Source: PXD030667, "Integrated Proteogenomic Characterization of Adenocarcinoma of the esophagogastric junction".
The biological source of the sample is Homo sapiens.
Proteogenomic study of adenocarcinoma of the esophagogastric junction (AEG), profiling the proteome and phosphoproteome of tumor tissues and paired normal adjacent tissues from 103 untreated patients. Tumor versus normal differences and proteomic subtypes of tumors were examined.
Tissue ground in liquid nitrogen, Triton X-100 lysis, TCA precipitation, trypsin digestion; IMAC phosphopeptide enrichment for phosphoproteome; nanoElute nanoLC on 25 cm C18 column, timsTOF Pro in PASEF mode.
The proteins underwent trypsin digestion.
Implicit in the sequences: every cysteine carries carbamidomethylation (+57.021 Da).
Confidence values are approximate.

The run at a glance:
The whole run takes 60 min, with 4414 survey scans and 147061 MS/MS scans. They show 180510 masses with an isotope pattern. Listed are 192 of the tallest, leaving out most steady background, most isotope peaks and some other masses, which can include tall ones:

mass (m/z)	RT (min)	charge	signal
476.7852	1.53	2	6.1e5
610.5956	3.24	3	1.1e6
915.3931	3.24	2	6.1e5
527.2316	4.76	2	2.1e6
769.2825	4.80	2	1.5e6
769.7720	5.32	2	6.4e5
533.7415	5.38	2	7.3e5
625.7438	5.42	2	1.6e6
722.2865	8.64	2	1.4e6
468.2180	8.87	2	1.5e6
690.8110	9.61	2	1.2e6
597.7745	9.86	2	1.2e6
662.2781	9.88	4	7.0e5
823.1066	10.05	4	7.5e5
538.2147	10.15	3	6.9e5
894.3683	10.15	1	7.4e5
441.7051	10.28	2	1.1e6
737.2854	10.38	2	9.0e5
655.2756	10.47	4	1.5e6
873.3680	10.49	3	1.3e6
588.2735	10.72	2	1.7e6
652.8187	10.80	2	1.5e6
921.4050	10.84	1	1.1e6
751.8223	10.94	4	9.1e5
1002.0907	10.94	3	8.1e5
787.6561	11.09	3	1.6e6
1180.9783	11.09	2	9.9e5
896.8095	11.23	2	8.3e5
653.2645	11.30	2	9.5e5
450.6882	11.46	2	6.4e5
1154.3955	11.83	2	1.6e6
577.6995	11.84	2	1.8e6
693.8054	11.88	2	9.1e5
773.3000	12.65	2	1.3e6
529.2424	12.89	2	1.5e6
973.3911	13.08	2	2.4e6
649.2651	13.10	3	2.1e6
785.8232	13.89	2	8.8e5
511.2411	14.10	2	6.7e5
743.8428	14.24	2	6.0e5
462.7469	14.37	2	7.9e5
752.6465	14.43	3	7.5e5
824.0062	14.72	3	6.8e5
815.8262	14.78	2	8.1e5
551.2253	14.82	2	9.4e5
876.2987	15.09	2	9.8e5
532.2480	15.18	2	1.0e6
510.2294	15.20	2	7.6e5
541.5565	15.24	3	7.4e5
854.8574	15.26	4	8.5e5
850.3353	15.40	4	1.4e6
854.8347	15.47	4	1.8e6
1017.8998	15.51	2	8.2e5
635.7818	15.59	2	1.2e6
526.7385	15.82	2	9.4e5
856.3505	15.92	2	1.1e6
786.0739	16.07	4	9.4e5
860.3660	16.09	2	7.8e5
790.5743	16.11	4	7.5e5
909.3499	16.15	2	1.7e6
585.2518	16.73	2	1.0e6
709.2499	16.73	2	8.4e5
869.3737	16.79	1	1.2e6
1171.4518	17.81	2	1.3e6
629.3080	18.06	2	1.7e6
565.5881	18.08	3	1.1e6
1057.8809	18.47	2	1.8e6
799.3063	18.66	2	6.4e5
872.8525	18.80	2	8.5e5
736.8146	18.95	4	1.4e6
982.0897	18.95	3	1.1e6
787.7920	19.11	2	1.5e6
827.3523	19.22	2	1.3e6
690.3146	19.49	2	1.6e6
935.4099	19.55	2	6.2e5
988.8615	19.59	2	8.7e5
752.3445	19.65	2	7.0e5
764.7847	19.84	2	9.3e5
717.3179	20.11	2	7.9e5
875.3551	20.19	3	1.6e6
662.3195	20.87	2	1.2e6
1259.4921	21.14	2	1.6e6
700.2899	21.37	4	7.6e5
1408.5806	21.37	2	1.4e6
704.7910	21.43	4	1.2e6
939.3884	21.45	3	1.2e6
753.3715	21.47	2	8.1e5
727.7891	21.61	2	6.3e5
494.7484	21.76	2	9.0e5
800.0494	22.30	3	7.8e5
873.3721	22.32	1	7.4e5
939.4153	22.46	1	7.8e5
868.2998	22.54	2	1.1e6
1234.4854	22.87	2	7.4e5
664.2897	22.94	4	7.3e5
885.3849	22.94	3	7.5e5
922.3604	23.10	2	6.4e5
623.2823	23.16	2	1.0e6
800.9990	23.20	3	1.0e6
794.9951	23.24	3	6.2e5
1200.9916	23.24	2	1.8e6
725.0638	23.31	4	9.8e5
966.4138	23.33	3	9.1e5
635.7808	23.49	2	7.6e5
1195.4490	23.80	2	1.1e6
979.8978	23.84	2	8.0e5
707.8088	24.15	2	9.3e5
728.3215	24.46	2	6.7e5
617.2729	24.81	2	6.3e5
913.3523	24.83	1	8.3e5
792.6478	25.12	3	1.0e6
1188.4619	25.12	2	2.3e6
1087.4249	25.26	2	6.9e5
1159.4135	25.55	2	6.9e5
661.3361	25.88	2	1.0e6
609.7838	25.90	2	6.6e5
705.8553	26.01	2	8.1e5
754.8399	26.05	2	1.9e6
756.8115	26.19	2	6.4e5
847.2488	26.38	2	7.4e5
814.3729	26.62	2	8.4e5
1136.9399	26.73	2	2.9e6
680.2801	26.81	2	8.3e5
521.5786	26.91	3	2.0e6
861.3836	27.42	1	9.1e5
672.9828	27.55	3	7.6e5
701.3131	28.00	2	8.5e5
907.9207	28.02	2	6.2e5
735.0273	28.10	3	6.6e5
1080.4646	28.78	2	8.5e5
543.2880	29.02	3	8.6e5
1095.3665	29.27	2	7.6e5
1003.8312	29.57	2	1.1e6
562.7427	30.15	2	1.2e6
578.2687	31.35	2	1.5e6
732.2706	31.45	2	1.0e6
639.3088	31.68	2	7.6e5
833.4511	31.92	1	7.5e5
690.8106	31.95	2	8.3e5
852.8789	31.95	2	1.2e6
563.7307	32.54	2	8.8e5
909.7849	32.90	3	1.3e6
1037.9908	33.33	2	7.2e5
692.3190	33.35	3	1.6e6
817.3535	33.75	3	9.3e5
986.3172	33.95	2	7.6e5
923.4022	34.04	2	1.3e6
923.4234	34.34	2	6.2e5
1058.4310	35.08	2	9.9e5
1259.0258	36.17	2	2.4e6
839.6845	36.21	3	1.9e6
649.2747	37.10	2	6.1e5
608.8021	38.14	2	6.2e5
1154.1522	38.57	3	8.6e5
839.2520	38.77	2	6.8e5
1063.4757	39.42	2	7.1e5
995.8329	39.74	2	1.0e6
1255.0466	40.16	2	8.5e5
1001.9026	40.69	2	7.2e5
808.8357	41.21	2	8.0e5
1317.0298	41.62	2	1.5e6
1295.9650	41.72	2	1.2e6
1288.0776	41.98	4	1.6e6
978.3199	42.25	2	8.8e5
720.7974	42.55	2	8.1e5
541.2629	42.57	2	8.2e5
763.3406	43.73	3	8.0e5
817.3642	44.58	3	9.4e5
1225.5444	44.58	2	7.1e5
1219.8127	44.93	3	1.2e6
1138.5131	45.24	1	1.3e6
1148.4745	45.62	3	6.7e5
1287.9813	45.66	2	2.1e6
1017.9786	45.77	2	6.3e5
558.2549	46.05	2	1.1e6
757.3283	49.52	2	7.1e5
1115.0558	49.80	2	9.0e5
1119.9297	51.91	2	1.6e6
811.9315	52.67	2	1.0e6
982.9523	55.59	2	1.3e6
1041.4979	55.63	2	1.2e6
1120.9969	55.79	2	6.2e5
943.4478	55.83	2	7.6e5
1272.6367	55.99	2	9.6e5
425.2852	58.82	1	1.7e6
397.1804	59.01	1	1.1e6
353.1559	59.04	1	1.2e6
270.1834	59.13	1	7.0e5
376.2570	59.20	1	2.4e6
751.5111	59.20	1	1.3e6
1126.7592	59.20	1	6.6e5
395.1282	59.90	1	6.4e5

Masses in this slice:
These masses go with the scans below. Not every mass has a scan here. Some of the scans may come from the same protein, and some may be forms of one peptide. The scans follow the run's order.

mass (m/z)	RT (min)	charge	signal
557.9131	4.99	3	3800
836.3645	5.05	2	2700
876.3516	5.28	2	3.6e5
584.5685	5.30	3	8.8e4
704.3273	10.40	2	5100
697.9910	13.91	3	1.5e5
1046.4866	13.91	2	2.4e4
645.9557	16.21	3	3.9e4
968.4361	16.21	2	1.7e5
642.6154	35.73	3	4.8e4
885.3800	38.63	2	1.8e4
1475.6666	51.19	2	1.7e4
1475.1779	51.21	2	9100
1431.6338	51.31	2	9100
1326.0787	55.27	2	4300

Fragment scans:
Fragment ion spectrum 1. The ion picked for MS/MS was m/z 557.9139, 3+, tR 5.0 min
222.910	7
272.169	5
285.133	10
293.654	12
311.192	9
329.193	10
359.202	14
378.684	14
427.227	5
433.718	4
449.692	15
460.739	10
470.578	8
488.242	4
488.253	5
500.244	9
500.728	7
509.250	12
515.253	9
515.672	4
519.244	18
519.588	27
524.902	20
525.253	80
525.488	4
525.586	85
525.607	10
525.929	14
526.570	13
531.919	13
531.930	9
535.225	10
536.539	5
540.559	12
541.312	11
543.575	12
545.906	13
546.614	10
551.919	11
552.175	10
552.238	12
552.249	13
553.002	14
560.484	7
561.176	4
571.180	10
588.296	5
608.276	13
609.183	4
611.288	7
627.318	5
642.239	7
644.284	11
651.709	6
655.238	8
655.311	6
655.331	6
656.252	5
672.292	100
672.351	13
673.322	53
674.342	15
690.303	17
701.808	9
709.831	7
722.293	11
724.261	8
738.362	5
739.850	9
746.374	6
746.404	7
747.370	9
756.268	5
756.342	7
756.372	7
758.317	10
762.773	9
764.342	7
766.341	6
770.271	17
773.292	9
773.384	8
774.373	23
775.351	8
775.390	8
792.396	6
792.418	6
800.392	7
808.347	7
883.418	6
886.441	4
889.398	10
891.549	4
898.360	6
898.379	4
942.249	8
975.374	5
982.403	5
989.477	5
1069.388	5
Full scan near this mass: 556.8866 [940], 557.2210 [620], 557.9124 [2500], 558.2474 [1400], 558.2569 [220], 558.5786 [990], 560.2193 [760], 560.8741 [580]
Interpretation: RPSSSASTKDS(+79.97)ESPR [confident, 98%]
Fragment matches: y2 272.17, y3 359.20, y4 488.24, y5 655.24, y6 770.27, y7 898.36, y7(2+) 449.69, y14(2+) 758.32, b5 515.25, b6(2+) 293.65, b7 673.32, b8 774.37, b10(2+) 509.25, y6-H3PO4 672.29, y7-H3PO4 800.39, y8-NH3 982.40, b6-NH3(2+) 285.13, b7-H2O 655.31, b8-H2O 756.37, b8-H2O(2+) 378.68, b10-H2O(2+) 500.24, b12-H3PO4(2+) 608.28, a8 746.37, precursor-H3PO4(3+) 525.25, precursor-H2O(3+) 551.92, precursor-NH3(3+) 552.24, precursor-H3PO4(3+) isotope 525.59, precursor-H2O(3+) isotope 552.25

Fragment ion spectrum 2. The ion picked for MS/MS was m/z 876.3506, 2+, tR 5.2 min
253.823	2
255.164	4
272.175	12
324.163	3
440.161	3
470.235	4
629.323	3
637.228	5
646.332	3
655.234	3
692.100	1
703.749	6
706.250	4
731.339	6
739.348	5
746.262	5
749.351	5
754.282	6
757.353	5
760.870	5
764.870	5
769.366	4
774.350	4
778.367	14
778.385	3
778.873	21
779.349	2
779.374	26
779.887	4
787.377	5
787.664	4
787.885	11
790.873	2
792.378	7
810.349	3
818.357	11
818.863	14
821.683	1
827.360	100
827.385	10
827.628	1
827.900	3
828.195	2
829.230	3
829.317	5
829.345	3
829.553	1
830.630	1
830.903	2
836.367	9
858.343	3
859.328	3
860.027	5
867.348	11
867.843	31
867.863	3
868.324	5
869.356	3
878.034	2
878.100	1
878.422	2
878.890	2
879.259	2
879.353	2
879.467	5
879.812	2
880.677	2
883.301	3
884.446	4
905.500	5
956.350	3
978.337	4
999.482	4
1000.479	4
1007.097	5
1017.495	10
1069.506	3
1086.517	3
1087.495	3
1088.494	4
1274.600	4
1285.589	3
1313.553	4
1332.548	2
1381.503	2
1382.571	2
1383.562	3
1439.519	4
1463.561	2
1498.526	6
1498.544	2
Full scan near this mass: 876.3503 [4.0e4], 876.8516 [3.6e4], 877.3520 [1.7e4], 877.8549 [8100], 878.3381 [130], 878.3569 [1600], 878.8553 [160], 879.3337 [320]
Interpretation: RPSSSASTKDS(+79.97)ES(+79.97)PR [confident, 99%]
Fragment matches: y2 272.18, y7 978.34, y12(2+) 706.25, y13 1498.54, b10 1017.50, b12 1313.55, y4-H3PO4 470.24, y5-H3PO4 637.23, b3-NH3 324.16, b8-NH3 757.35, b9-H2O 884.45, b10-H2O 999.48, b10-NH3 1000.48, b11-H3PO4 1086.52, b13-H3PO4 1382.57, precursor-H3PO4(2+) 827.36, precursor-H2O(2+) 867.35, precursor-NH3(2+) 867.84, b13-H3PO4 isotope 1383.56

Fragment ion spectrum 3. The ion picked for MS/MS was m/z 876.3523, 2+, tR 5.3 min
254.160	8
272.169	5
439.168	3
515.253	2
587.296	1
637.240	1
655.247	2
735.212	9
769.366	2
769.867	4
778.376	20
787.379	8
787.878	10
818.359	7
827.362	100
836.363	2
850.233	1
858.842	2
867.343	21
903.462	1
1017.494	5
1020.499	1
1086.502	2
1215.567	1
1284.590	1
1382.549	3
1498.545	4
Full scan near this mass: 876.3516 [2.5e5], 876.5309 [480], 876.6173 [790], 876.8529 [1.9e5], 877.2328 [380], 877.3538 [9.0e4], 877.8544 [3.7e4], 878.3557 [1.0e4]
Same precursor as scan 2 and at about the same time. The peaks in common include scan 2's b10, y2 and y13.
Interpretation: RPSSSASTKDS(+79.97)ES(+79.97)PR [confident, 99%]
Fragment matches: y2 272.17, y3 439.17, y5 735.21, y6 850.23, y13 1498.55, b2 254.16, b5 515.25, b10 1017.49, y5-H3PO4 637.24, b11-H3PO4 1086.50, b12-H3PO4 1215.57, b13-H3PO4 1382.55, precursor-H3PO4(2+) 827.36, precursor-H2O(2+) 867.34

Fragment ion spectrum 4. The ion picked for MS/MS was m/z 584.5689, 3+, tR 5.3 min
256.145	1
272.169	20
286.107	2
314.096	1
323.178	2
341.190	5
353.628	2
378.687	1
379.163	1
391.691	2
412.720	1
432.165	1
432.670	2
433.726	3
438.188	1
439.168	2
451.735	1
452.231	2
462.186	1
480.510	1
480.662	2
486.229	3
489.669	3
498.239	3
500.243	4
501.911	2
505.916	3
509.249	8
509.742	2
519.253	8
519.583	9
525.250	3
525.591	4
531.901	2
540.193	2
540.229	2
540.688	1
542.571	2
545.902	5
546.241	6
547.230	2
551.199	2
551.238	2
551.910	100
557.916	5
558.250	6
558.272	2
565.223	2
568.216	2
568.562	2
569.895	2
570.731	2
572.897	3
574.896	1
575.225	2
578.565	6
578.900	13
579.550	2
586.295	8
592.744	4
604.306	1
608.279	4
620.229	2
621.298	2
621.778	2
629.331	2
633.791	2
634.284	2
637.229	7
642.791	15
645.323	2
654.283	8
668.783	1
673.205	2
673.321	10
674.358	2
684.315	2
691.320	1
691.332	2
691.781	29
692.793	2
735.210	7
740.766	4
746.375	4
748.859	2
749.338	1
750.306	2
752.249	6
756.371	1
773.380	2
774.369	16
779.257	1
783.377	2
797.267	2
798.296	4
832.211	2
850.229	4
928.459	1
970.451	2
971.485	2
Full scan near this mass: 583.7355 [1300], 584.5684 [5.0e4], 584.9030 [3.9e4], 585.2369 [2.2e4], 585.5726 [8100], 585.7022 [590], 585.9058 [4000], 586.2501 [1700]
Same neutral mass as scan 3, at another charge and at about the same time. The peaks in common include scan 3's y2, y3, y5 and y6.
Interpretation: RPSSSASTKDS(+79.97)ES(+79.97)PR [confident, 99%]
Fragment matches: y2 272.17, y3 439.17, y4 568.22, y5 735.21, y6 850.23, y7(2+) 489.67, y8(2+) 540.19, y14(2+) 798.30, b3 341.19, b6 586.30, b7 673.32, b8 774.37, b9(2+) 451.74, b10(2+) 509.25, b11(2+) 592.74, b13(2+) 740.77, y5-H3PO4 637.23, y6-H3PO4 752.25, y6-H2O 832.21, y7-H2O(2+) 480.66, b3-H2O 323.18, b8-H2O 756.37, b8-H2O(2+) 378.69, b10-H2O(2+) 500.24, b12-H3PO4(2+) 608.28, b13-H3PO4(2+) 691.78, a7 645.32, a8 746.38, precursor-H3PO4(3+) 551.91, precursor-H2O(3+) 578.57, precursor-NH3(3+) 578.90

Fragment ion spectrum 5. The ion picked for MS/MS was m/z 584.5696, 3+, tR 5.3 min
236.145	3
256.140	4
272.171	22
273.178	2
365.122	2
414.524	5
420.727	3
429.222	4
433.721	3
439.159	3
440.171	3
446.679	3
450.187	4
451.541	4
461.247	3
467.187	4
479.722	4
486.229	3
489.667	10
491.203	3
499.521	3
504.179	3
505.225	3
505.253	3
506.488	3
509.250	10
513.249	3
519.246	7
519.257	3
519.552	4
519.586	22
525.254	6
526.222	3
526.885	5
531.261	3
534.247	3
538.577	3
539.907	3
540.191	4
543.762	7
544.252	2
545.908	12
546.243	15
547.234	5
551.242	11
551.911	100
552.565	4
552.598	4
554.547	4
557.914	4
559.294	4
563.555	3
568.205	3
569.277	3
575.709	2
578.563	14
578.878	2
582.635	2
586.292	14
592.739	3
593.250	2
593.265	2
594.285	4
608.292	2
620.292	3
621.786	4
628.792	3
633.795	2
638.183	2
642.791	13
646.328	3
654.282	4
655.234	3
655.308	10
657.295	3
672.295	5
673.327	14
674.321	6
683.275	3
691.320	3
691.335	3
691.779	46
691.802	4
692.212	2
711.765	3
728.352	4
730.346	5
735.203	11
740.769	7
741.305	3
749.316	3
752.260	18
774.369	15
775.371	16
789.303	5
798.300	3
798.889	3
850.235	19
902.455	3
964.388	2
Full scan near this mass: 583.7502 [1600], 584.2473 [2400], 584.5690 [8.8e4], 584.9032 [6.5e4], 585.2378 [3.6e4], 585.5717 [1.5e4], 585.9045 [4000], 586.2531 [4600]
The same precursor as scan 4 and at about the same time. The peaks in common include scan 4's b13(2+), y2, y4, y5, y6, y7(2+), y8(2+) and y14(2+).
Interpretation: RPSSSASTKDS(+79.97)ES(+79.97)PR [confident, 99%]
Fragment matches: y2 272.17, y4 568.21, y5 735.20, y6 850.24, y7(2+) 489.67, y8(2+) 540.19, y14(2+) 798.30, b6 586.29, b7 673.33, b8 774.37, b9 902.46, b10(2+) 509.25, b13(2+) 740.77, b14(2+) 789.30, y6-H3PO4 752.26, y8-H3PO4(2+) 491.20, y14-H3PO4(2+) 749.32, b7-H2O 655.31, b11-H3PO4(2+) 543.76, b13-H3PO4(2+) 691.78, precursor-H3PO4(3+) 551.91, precursor-H2O(3+) 578.56

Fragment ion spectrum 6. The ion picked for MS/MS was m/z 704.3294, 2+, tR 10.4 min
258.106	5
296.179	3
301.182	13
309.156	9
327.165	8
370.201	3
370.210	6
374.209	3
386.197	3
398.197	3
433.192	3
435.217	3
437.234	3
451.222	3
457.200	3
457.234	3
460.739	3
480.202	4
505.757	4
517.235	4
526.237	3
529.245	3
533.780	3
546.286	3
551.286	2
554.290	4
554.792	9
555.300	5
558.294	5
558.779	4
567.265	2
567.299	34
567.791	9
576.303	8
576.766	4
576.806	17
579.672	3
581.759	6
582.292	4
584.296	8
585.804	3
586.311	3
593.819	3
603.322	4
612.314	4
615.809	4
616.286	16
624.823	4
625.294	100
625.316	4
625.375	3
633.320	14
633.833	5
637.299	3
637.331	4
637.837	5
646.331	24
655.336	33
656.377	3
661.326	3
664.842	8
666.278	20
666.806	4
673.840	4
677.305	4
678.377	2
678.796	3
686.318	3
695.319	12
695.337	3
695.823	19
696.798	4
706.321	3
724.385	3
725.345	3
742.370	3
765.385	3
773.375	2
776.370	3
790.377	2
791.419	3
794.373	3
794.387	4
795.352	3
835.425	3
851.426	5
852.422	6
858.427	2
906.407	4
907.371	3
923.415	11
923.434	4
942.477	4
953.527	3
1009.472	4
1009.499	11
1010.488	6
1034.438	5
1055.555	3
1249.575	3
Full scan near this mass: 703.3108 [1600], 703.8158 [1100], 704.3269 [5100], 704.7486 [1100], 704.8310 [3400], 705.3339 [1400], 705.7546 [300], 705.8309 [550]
Interpretation: SAPTQEKPTS(+79.97)PGK [fairly confident, 95%]
Fragment matches: y3 301.18, y6 666.28, y7 794.39, y8 923.42, y9(2+) 526.24, y10(2+) 576.77, y11 1249.58, y11(2+) 625.29, b7 742.37, y4-H3PO4 370.21, y7-H2O 776.37, y8-NH3 906.41, y9-NH3 1034.44, y9-H2O(2+) 517.24, y11-H3PO4(2+) 576.30, y11-H2O(2+) 616.29, b7-NH3 725.35, b9-NH3 923.43, b10-H3PO4 1009.50, b12-H3PO4(2+) 582.29, precursor-H3PO4(2+) 655.34, precursor-H2O(2+) 695.32, precursor-NH3(2+) 695.82, internal QE 258.11, internal PTQ-H2O 309.16, internal PTQ 327.17, internal PTQEK 584.30

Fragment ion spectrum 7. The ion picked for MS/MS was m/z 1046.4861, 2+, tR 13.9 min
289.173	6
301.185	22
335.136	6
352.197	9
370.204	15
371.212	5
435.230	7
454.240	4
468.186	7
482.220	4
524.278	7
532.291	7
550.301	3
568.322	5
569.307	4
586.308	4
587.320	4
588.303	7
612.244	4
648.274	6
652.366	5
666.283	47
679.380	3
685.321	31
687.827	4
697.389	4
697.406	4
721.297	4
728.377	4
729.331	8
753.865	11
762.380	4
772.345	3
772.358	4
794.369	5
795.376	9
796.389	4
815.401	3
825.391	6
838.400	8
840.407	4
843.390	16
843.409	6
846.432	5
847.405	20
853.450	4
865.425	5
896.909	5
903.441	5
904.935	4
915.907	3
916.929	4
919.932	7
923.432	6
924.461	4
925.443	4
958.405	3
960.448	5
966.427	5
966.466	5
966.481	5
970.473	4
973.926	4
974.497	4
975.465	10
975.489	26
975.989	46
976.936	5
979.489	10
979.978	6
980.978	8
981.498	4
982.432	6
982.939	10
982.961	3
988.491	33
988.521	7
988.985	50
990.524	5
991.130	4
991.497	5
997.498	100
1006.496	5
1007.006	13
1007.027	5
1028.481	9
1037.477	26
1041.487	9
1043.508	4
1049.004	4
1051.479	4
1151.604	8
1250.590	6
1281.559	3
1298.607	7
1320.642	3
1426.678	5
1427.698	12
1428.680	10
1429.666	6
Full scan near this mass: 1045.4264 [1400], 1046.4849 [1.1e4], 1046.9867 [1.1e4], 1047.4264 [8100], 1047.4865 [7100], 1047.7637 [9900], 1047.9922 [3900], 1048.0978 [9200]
Relative to scan 6, the neutral mass is about 684.31 Da heavier. The peaks in common include scan 6's y3, y6, y7 and y8. Moved by the same mass: scan 6's b7 to 1426.68 (b13 here).
Interpretation: RVGEQDSAPTQEKPTS(+79.97)PGK [confident, 99%]
Fragment matches: y3 301.19, y4 468.19, y6 666.28, y7 794.37, y8 923.43, y9 1051.48, y12 1320.64, b6 685.32, b7 772.36, b8 843.39, b10 1041.49, b12 1298.61, b13 1426.68, b14(2+) 762.38, y4-H3PO4 370.20, y6-H2O 648.27, y11-H3PO4 1151.60, b8-H2O 825.39, b12-NH3 1281.56, b14-NH3(2+) 753.87, b16-H3PO4(2+) 847.41, b18-H3PO4(2+) 924.46, a8 815.40, precursor-H3PO4(2+) 997.50, precursor-H2O(2+) 1037.48

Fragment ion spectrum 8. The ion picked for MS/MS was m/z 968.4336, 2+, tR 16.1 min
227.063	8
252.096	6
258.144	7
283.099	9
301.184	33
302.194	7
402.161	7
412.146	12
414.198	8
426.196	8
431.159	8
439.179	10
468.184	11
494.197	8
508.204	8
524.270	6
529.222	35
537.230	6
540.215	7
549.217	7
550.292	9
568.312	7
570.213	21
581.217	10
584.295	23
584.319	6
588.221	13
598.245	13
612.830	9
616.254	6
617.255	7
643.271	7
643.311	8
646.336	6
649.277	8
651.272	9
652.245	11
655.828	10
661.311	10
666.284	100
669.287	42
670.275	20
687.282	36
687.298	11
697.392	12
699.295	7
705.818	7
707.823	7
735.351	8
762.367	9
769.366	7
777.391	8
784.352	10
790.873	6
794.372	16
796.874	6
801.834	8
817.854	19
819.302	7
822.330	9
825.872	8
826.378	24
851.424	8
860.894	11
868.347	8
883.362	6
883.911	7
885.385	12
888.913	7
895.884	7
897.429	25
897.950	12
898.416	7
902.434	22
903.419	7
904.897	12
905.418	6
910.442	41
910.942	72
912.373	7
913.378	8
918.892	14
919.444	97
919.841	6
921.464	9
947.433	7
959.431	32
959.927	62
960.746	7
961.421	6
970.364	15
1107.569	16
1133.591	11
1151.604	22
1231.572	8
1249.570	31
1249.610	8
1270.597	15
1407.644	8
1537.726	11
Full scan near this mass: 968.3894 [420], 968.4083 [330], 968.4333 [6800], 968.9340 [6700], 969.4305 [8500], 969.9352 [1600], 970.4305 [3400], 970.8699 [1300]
Against scan 7, this peptide measures about 156.11 Da lighter. Shared peaks include that scan's y3, y4, y6 and y7. Moved by the same mass: that scan's b6 to 529.22 (b5 here), b7 to 616.25 (b6 here), b8 to 687.30 (b7 here), b10 to 885.39 (b9 here), b13 to 1270.60 (b12 here).
Interpretation: VGEQDSAPTQEKPTS(+79.97)PGK [confident, 98%]
Fragment matches: y3 301.18, y4 468.18, y6 666.28, y7 794.37, y11 1249.57, y13 1407.64, y15(2+) 825.87, y17(2+) 918.89, b4 414.20, b5 529.22, b6 616.25, b7 687.30, b8 784.35, b9 885.39, b12 1270.60, y6-H3PO4 568.31, y8-H2O 905.42, y11-H3PO4 1151.60, y11-H2O 1231.57, b6-H2O 598.25, b7-H2O 669.29, b7-NH3 670.28, b9-NH3 868.35, b15-H3PO4 1537.73, b15-H3PO4(2+) 769.37, a3 258.14, precursor-H3PO4(2+) 919.44, precursor-H2O(2+) 959.43, precursor-NH3(2+) 959.93, internal QDSA 402.16, internal KPTS(+79.97) 494.20

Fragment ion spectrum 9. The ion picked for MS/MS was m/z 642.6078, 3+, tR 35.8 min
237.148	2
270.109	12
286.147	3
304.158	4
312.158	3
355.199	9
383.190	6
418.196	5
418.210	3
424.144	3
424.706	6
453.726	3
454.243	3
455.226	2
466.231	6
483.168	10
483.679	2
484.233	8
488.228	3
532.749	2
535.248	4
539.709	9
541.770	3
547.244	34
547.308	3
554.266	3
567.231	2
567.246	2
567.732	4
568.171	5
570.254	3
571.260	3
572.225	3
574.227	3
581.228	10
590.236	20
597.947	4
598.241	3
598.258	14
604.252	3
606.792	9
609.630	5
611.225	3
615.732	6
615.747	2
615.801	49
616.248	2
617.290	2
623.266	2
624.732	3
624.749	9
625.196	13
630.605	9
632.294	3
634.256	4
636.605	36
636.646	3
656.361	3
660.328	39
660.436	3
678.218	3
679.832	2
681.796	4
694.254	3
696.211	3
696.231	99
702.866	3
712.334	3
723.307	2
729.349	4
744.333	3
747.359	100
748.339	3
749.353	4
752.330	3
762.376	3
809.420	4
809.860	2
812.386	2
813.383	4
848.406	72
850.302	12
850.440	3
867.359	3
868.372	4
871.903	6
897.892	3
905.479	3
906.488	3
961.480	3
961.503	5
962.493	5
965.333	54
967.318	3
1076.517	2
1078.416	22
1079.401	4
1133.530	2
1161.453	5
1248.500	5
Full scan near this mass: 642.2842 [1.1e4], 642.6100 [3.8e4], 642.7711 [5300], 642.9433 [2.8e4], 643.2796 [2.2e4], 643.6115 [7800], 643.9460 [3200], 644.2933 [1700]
Interpretation: RES(+79.97)DGAPGDLTSLENER [confident, 99%]
Fragment matches: y2 304.16, y3 418.21, y4 547.24, y5 660.33, y6 747.36, y7 848.41, y7(2+) 424.71, y8 961.50, y9 1076.52, y10 1133.53, y11(2+) 615.80, y13(2+) 679.83, b2 286.15, b4 568.17, b5 625.20, b6 696.23, b8 850.30, b9 965.33, b9(2+) 483.17, b10 1078.42, b10(2+) 539.71, b11(2+) 590.24, y6-H2O 729.35, y11-H2O(2+) 606.79, b6-H3PO4 598.26, b6-H2O 678.22, b8-H3PO4 752.33, b9-H3PO4 867.36, b11-H2O 1161.45, b11-H2O(2+) 581.23, b12-H2O 1248.50, b12-H2O(2+) 624.75, precursor-H2O(3+) 636.61, internal PGD 270.11, internal PGDL 383.19

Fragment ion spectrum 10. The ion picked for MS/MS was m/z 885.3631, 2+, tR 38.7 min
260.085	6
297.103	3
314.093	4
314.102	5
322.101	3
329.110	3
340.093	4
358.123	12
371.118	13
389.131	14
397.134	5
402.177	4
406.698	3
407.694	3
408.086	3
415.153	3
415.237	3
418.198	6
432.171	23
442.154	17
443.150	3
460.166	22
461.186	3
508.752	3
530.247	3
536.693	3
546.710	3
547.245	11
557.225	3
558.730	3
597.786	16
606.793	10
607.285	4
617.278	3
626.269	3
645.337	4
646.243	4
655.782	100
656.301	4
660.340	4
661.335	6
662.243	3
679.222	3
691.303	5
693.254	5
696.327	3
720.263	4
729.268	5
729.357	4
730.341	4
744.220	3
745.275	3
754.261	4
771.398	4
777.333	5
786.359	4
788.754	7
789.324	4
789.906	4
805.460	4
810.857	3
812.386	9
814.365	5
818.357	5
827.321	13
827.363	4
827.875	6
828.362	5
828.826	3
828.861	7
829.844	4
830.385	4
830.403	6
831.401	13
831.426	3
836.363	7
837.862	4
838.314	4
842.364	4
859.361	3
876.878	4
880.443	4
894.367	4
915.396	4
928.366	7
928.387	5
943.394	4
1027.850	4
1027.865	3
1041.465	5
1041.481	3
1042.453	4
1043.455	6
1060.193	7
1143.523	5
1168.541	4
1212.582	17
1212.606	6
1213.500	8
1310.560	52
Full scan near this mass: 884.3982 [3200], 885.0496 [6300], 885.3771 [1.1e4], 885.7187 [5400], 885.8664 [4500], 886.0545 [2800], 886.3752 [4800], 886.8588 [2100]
Interpretation: ESDGAPGDLTS(+79.97)LENER [confident, 98%]
Fragment matches: y3 418.20, y4 547.25, y5 660.34, y6 827.32, y7 928.39, y8 1041.47, y10 1213.50, y11 1310.56, y11(2+) 655.78, y12(2+) 691.30, y14(2+) 777.33, b4 389.13, b5 460.17, b6 557.23, b8 729.27, b9 842.36, b10 943.39, y6-H3PO4 729.36, y7-H3PO4 830.40, y11-H3PO4 1212.58, y11-H3PO4(2+) 606.79, b3-H2O 314.10, b4-H2O 371.12, b5-H2O 442.15, a5 432.17, precursor-H3PO4(2+) 836.36

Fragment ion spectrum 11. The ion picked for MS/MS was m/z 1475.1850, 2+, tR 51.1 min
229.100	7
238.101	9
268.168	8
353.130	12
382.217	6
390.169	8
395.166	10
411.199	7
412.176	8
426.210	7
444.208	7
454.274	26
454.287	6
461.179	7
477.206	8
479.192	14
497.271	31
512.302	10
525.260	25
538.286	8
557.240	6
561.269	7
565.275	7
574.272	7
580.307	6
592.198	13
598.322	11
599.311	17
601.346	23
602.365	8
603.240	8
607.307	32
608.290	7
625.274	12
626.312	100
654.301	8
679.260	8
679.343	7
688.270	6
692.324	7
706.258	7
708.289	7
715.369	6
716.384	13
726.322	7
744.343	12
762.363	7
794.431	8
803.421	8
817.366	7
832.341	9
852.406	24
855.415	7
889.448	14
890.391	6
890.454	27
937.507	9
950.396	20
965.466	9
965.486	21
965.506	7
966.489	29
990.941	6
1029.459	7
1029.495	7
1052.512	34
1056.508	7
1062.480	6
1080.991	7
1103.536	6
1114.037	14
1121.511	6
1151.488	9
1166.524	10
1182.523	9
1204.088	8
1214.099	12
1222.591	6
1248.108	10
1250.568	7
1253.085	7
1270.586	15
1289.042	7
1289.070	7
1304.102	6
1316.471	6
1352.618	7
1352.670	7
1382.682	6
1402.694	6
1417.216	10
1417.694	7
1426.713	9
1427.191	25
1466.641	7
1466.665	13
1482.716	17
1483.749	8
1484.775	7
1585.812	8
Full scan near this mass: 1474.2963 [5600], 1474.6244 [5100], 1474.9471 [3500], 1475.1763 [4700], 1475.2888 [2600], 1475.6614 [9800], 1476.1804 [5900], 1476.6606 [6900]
Interpretation: S(+79.97)SAISPTPEISSETPGYIYSSNFHAVK [tentative, 40%] or SSAISPT(+79.97)PEISSETPGYIYSSNFHAVK [doubtful, 20%] or SSAIS(+79.97)PTPEISSETPGYIYSSNFHAVK [doubtful, 10%] or SSAISPTPEISSET(+79.97)PGYIYSSNFHAVK [doubtful, 10%]
The fragments leave the site open.
Fragment matches under the best match: y4 454.27, y5 601.35, y8 889.45, y9 1052.51, y13 1482.72, b9 950.40, b25(2+) 1352.62, y19-NH3(2+) 1056.51, y22-NH3(2+) 1204.09, y26-H2O(2+) 1382.68, b6-H3PO4 525.26, b7-H3PO4 626.31, b9-H3PO4 852.41, b10-H3PO4 965.49, precursor-NH3(2+) 1466.67, internal PTPEI 538.29

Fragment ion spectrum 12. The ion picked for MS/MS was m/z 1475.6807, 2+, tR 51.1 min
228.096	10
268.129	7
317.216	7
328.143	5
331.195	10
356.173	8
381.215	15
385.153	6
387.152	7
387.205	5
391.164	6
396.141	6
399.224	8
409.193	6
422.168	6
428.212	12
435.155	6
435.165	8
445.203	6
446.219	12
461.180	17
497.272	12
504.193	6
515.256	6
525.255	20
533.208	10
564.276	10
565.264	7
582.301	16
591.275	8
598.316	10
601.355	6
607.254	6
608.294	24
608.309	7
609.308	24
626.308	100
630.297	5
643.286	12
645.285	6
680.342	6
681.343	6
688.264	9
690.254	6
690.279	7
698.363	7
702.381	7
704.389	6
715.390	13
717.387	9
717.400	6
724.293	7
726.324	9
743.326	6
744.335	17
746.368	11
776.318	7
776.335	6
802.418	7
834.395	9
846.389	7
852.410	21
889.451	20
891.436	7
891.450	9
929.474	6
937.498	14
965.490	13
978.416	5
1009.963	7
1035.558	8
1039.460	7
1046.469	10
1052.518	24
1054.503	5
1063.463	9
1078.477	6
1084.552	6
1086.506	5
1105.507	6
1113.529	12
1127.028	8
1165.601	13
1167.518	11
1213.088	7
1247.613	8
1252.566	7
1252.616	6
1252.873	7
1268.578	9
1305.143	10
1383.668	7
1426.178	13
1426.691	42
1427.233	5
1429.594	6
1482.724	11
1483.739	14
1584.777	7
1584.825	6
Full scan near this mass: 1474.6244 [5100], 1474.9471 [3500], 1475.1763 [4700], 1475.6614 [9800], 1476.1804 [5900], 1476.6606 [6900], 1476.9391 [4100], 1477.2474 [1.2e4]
Interpretation: SSAISPT(+79.97)PEISSETPGYIYSSNFHAVK as its M+1 isotope [fairly confident, 95%]
Fragment matches: y3 317.22, y5 601.36, y6 715.39, y7 802.42, y8 889.45, y9 1052.52, y10 1165.60, y13 1482.72, y20(2+) 1113.53, y22(2+) 1252.57, b5 446.22, b7 724.29, b10 1063.46, y6-NH3 698.36, y16-H2O(2+) 891.44, b3-H2O 228.10, b5-H2O 428.21, b7-H3PO4 626.31, b9-H3PO4 852.41, b10-H3PO4 965.49, b13-H3PO4 1268.58, precursor-H3PO4(2+) 1426.18, internal FHA 356.17, internal PEISSE 643.29, precursor-H3PO4(2+) isotope 1426.69, y13 isotope 1483.74

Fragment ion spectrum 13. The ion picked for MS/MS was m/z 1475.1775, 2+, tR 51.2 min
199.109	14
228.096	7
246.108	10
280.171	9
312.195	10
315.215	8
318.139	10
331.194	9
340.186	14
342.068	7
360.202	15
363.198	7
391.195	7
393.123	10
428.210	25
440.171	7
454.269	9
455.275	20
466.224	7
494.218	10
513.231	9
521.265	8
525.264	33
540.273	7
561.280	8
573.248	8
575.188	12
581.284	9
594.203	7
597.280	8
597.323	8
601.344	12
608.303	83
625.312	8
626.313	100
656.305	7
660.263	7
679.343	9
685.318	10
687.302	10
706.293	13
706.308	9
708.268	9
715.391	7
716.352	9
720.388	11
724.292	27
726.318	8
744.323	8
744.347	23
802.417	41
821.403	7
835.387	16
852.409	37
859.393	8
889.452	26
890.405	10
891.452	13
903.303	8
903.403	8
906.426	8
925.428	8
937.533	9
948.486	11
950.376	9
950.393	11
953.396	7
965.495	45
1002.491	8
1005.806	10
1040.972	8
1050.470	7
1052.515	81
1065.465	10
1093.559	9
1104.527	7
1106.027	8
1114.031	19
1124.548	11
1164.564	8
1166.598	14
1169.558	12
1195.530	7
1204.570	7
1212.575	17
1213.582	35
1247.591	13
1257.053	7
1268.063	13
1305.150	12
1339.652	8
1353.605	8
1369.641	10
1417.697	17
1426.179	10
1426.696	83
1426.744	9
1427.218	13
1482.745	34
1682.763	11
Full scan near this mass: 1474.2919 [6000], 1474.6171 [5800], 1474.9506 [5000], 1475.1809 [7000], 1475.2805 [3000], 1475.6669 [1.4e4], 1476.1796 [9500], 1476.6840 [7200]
Interpretation: SSAIS(+79.97)PTPEISSETPGYIYSSNFHAVK [tentative, 60%] or S(+79.97)SAISPTPEISSETPGYIYSSNFHAVK [doubtful, 25%] or SSAISPT(+79.97)PEISSETPGYIYSSNFHAVK [doubtful, 10%]
The fragments leave the site open.
Fragment matches under the best match: y4 454.27, y5 601.34, y6 715.39, y7 802.42, y8 889.45, y9 1052.52, y13 1482.75, y22(2+) 1212.58, b3 246.11, b7 724.29, b9 950.39, y20-H2O(2+) 1104.53, b3-H2O 228.10, b5-H3PO4 428.21, b6-H3PO4 525.26, b7-H3PO4 626.31, b7-H2O 706.29, b9-H3PO4 852.41, b10-H3PO4 965.50, b14-H3PO4 1369.64, b24-H3PO4(2+) 1268.06, precursor-H3PO4(2+) 1426.18, internal PEI 340.19

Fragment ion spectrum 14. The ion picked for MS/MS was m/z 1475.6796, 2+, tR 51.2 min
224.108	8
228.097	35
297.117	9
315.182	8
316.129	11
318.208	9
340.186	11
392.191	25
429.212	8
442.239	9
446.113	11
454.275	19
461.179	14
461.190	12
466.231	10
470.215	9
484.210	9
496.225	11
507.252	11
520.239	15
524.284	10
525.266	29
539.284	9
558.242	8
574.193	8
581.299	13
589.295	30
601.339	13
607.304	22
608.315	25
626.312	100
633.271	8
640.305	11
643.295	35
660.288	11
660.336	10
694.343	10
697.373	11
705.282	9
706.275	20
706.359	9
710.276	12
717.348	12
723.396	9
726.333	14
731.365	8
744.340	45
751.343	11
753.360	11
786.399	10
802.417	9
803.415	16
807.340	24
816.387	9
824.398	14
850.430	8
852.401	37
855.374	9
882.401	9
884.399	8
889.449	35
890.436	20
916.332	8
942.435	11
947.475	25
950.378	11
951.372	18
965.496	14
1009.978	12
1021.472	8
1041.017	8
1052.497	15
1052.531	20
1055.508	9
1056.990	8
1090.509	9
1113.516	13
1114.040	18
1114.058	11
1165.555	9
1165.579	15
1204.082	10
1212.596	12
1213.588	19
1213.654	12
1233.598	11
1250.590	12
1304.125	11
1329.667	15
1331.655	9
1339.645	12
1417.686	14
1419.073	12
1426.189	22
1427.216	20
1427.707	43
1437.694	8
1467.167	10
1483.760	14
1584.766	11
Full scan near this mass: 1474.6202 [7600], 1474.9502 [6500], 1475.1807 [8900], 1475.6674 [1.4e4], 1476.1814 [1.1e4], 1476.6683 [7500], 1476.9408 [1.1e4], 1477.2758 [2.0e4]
Interpretation: S(+79.97)SAISPTPEISSETPGYIYSSNFHAVK as its M+1 isotope [tentative, 45%] or SSAIS(+79.97)PTPEISSETPGYIYSSNFHAVK as its M+1 isotope [doubtful, 25%] or SSAISPT(+79.97)PEISSETPGYIYSSNFHAVK as its M+1 isotope [doubtful, 10%]
The fragments leave the site open.
Fragment matches under the best match: y4 454.28, y5 601.34, y7 802.42, y8 889.45, y9 1052.53, y10 1165.58, y22(2+) 1212.60, b9 950.38, y22-NH3(2+) 1204.08, y24-NH3(2+) 1304.13, y25-NH3(2+) 1339.65, b3-H3PO4 228.10, b6-H3PO4 525.27, b7-H3PO4 626.31, b7-H2O 706.28, b9-H3PO4 852.40, b10-H3PO4 965.50, precursor-H3PO4(2+) 1426.19, internal PEI 340.19, internal NFHA 470.22, internal PEISSE 643.30, y7 isotope 803.42

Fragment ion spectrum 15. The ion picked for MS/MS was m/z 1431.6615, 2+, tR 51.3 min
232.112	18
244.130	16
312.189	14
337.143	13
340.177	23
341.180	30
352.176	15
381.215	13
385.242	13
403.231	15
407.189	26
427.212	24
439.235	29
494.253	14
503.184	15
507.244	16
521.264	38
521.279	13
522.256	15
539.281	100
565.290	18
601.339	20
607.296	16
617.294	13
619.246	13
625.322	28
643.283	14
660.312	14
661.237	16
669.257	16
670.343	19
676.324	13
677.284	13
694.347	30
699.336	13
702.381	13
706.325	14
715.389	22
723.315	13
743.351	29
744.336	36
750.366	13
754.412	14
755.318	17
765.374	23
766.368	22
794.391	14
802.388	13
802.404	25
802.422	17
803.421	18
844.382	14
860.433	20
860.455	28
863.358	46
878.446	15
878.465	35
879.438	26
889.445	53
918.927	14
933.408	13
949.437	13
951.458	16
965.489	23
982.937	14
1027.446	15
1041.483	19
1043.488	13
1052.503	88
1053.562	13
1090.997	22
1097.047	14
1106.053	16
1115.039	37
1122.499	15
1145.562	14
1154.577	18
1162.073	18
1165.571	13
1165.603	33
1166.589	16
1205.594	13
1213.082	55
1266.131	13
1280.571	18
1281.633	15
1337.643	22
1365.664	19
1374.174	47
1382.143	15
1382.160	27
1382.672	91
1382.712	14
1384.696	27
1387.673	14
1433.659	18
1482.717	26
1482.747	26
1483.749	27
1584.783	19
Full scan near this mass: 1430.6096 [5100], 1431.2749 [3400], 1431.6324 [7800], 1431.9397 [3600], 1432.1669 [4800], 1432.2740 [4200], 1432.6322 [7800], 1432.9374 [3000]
Interpretation: S(+79.97)AISPTPEISSETPGYIYSSNFHAVK [leaning, 65%] or SAIS(+79.97)PTPEISSETPGYIYSSNFHAVK [doubtful, 20%]
The fragments leave the site open.
Fragment matches under the best match: y5 601.34, y6 715.39, y7 802.42, y8 889.45, y9 1052.50, y10 1165.60, y13 1482.75, b8 863.36, b4-H3PO4 341.18, b6-H3PO4 539.28, b6-H2O 619.25, b8-H3PO4 765.37, b9-H3PO4 878.47, b10-H3PO4 965.49, precursor-H3PO4(2+) 1382.67, internal PTPEIS 625.32, y7 isotope 803.42, y13 isotope 1483.75

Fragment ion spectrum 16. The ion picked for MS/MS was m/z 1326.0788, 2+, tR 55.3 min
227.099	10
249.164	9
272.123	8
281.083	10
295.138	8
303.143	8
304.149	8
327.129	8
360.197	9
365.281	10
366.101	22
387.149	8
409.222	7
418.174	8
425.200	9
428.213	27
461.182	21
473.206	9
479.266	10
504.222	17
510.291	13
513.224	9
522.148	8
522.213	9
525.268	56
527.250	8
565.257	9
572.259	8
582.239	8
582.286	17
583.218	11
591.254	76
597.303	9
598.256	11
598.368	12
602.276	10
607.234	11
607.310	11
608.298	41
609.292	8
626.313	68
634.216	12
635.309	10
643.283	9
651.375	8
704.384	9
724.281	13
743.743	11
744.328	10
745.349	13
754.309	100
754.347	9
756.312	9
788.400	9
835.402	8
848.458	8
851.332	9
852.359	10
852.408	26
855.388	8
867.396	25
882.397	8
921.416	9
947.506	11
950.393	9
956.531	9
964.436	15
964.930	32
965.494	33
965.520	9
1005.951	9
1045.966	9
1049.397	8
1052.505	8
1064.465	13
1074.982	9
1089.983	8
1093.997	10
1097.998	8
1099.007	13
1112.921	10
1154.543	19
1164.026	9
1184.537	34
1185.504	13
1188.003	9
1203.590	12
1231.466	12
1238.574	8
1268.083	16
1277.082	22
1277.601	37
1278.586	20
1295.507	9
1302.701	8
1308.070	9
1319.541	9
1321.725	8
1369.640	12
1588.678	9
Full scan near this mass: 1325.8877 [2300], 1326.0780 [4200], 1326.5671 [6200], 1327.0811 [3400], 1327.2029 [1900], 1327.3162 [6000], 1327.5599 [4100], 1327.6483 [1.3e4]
Interpretation: SSAIS(+79.97)PTPEISSETPGYIYSSNFH [leaning, 75%] or SSAISPT(+79.97)PEISSETPGYIYSSNFH [doubtful, 20%]
The fragments leave the site open.
Fragment matches under the best match: y2 303.14, y4 504.22, y5 591.25, y6 754.31, y7 867.40, y10 1184.54, y14 1588.68, y17(2+) 964.44, b7 724.28, b9 950.39, y18-H2O(2+) 1005.95, y20-H3PO4(2+) 1098.00, y21-H3PO4(2+) 1154.54, b5-H3PO4 428.21, b6-H3PO4 525.27, b7-H3PO4 626.31, b9-H3PO4 852.41, b10-H3PO4 965.49, b14-H3PO4 1369.64, precursor-H3PO4(2+) 1277.08, internal PTPE 425.20, internal YIYS 527.25, y17(2+) isotope 964.93

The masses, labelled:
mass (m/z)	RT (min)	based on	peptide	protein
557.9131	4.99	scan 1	RPSSSASTKDS(+79.97)ESPR	SORBS1
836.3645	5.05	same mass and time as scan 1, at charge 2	RPSSSASTKDS(+79.97)ESPR	SORBS1
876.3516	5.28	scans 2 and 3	RPSSSASTKDS(+79.97)ES(+79.97)PR	SORBS1
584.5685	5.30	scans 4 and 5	RPSSSASTKDS(+79.97)ES(+79.97)PR	SORBS1
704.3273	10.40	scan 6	SAPTQEKPTS(+79.97)PGK	SORBS1
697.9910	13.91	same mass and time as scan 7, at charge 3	RVGEQDSAPTQEKPTS(+79.97)PGK	SORBS1
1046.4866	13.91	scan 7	RVGEQDSAPTQEKPTS(+79.97)PGK	SORBS1
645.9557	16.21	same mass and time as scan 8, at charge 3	VGEQDSAPTQEKPTS(+79.97)PGK	SORBS1
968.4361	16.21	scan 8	VGEQDSAPTQEKPTS(+79.97)PGK	SORBS1
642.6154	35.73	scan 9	RES(+79.97)DGAPGDLTSLENER	SORBS1
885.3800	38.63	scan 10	ESDGAPGDLTS(+79.97)LENER	SORBS1
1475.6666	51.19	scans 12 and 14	SSAISPT(+79.97)PEISSETPGYIYSSNFHAVK as its M+1 isotope	SORBS1
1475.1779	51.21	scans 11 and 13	SSAIS(+79.97)PTPEISSETPGYIYSSNFHAVK (site uncertain)	SORBS1
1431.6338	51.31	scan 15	S(+79.97)AISPTPEISSETPGYIYSSNFHAVK (site uncertain)	SORBS1
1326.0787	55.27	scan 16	SSAIS(+79.97)PTPEISSETPGYIYSSNFH (site uncertain)	SORBS1

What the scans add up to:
- Scans 1, 2, 3, 4, 5, 6, 7, 8, 9, 10, 12, 13, 14, 15 and 16: 9 peptides of Sorbin and SH3 domain-containing protein 1 (SORBS1, Q9BX66). These scans cover residues 335-353, 636-679 and 701-715 of its 1292 residues. Scan 11 may belong here too.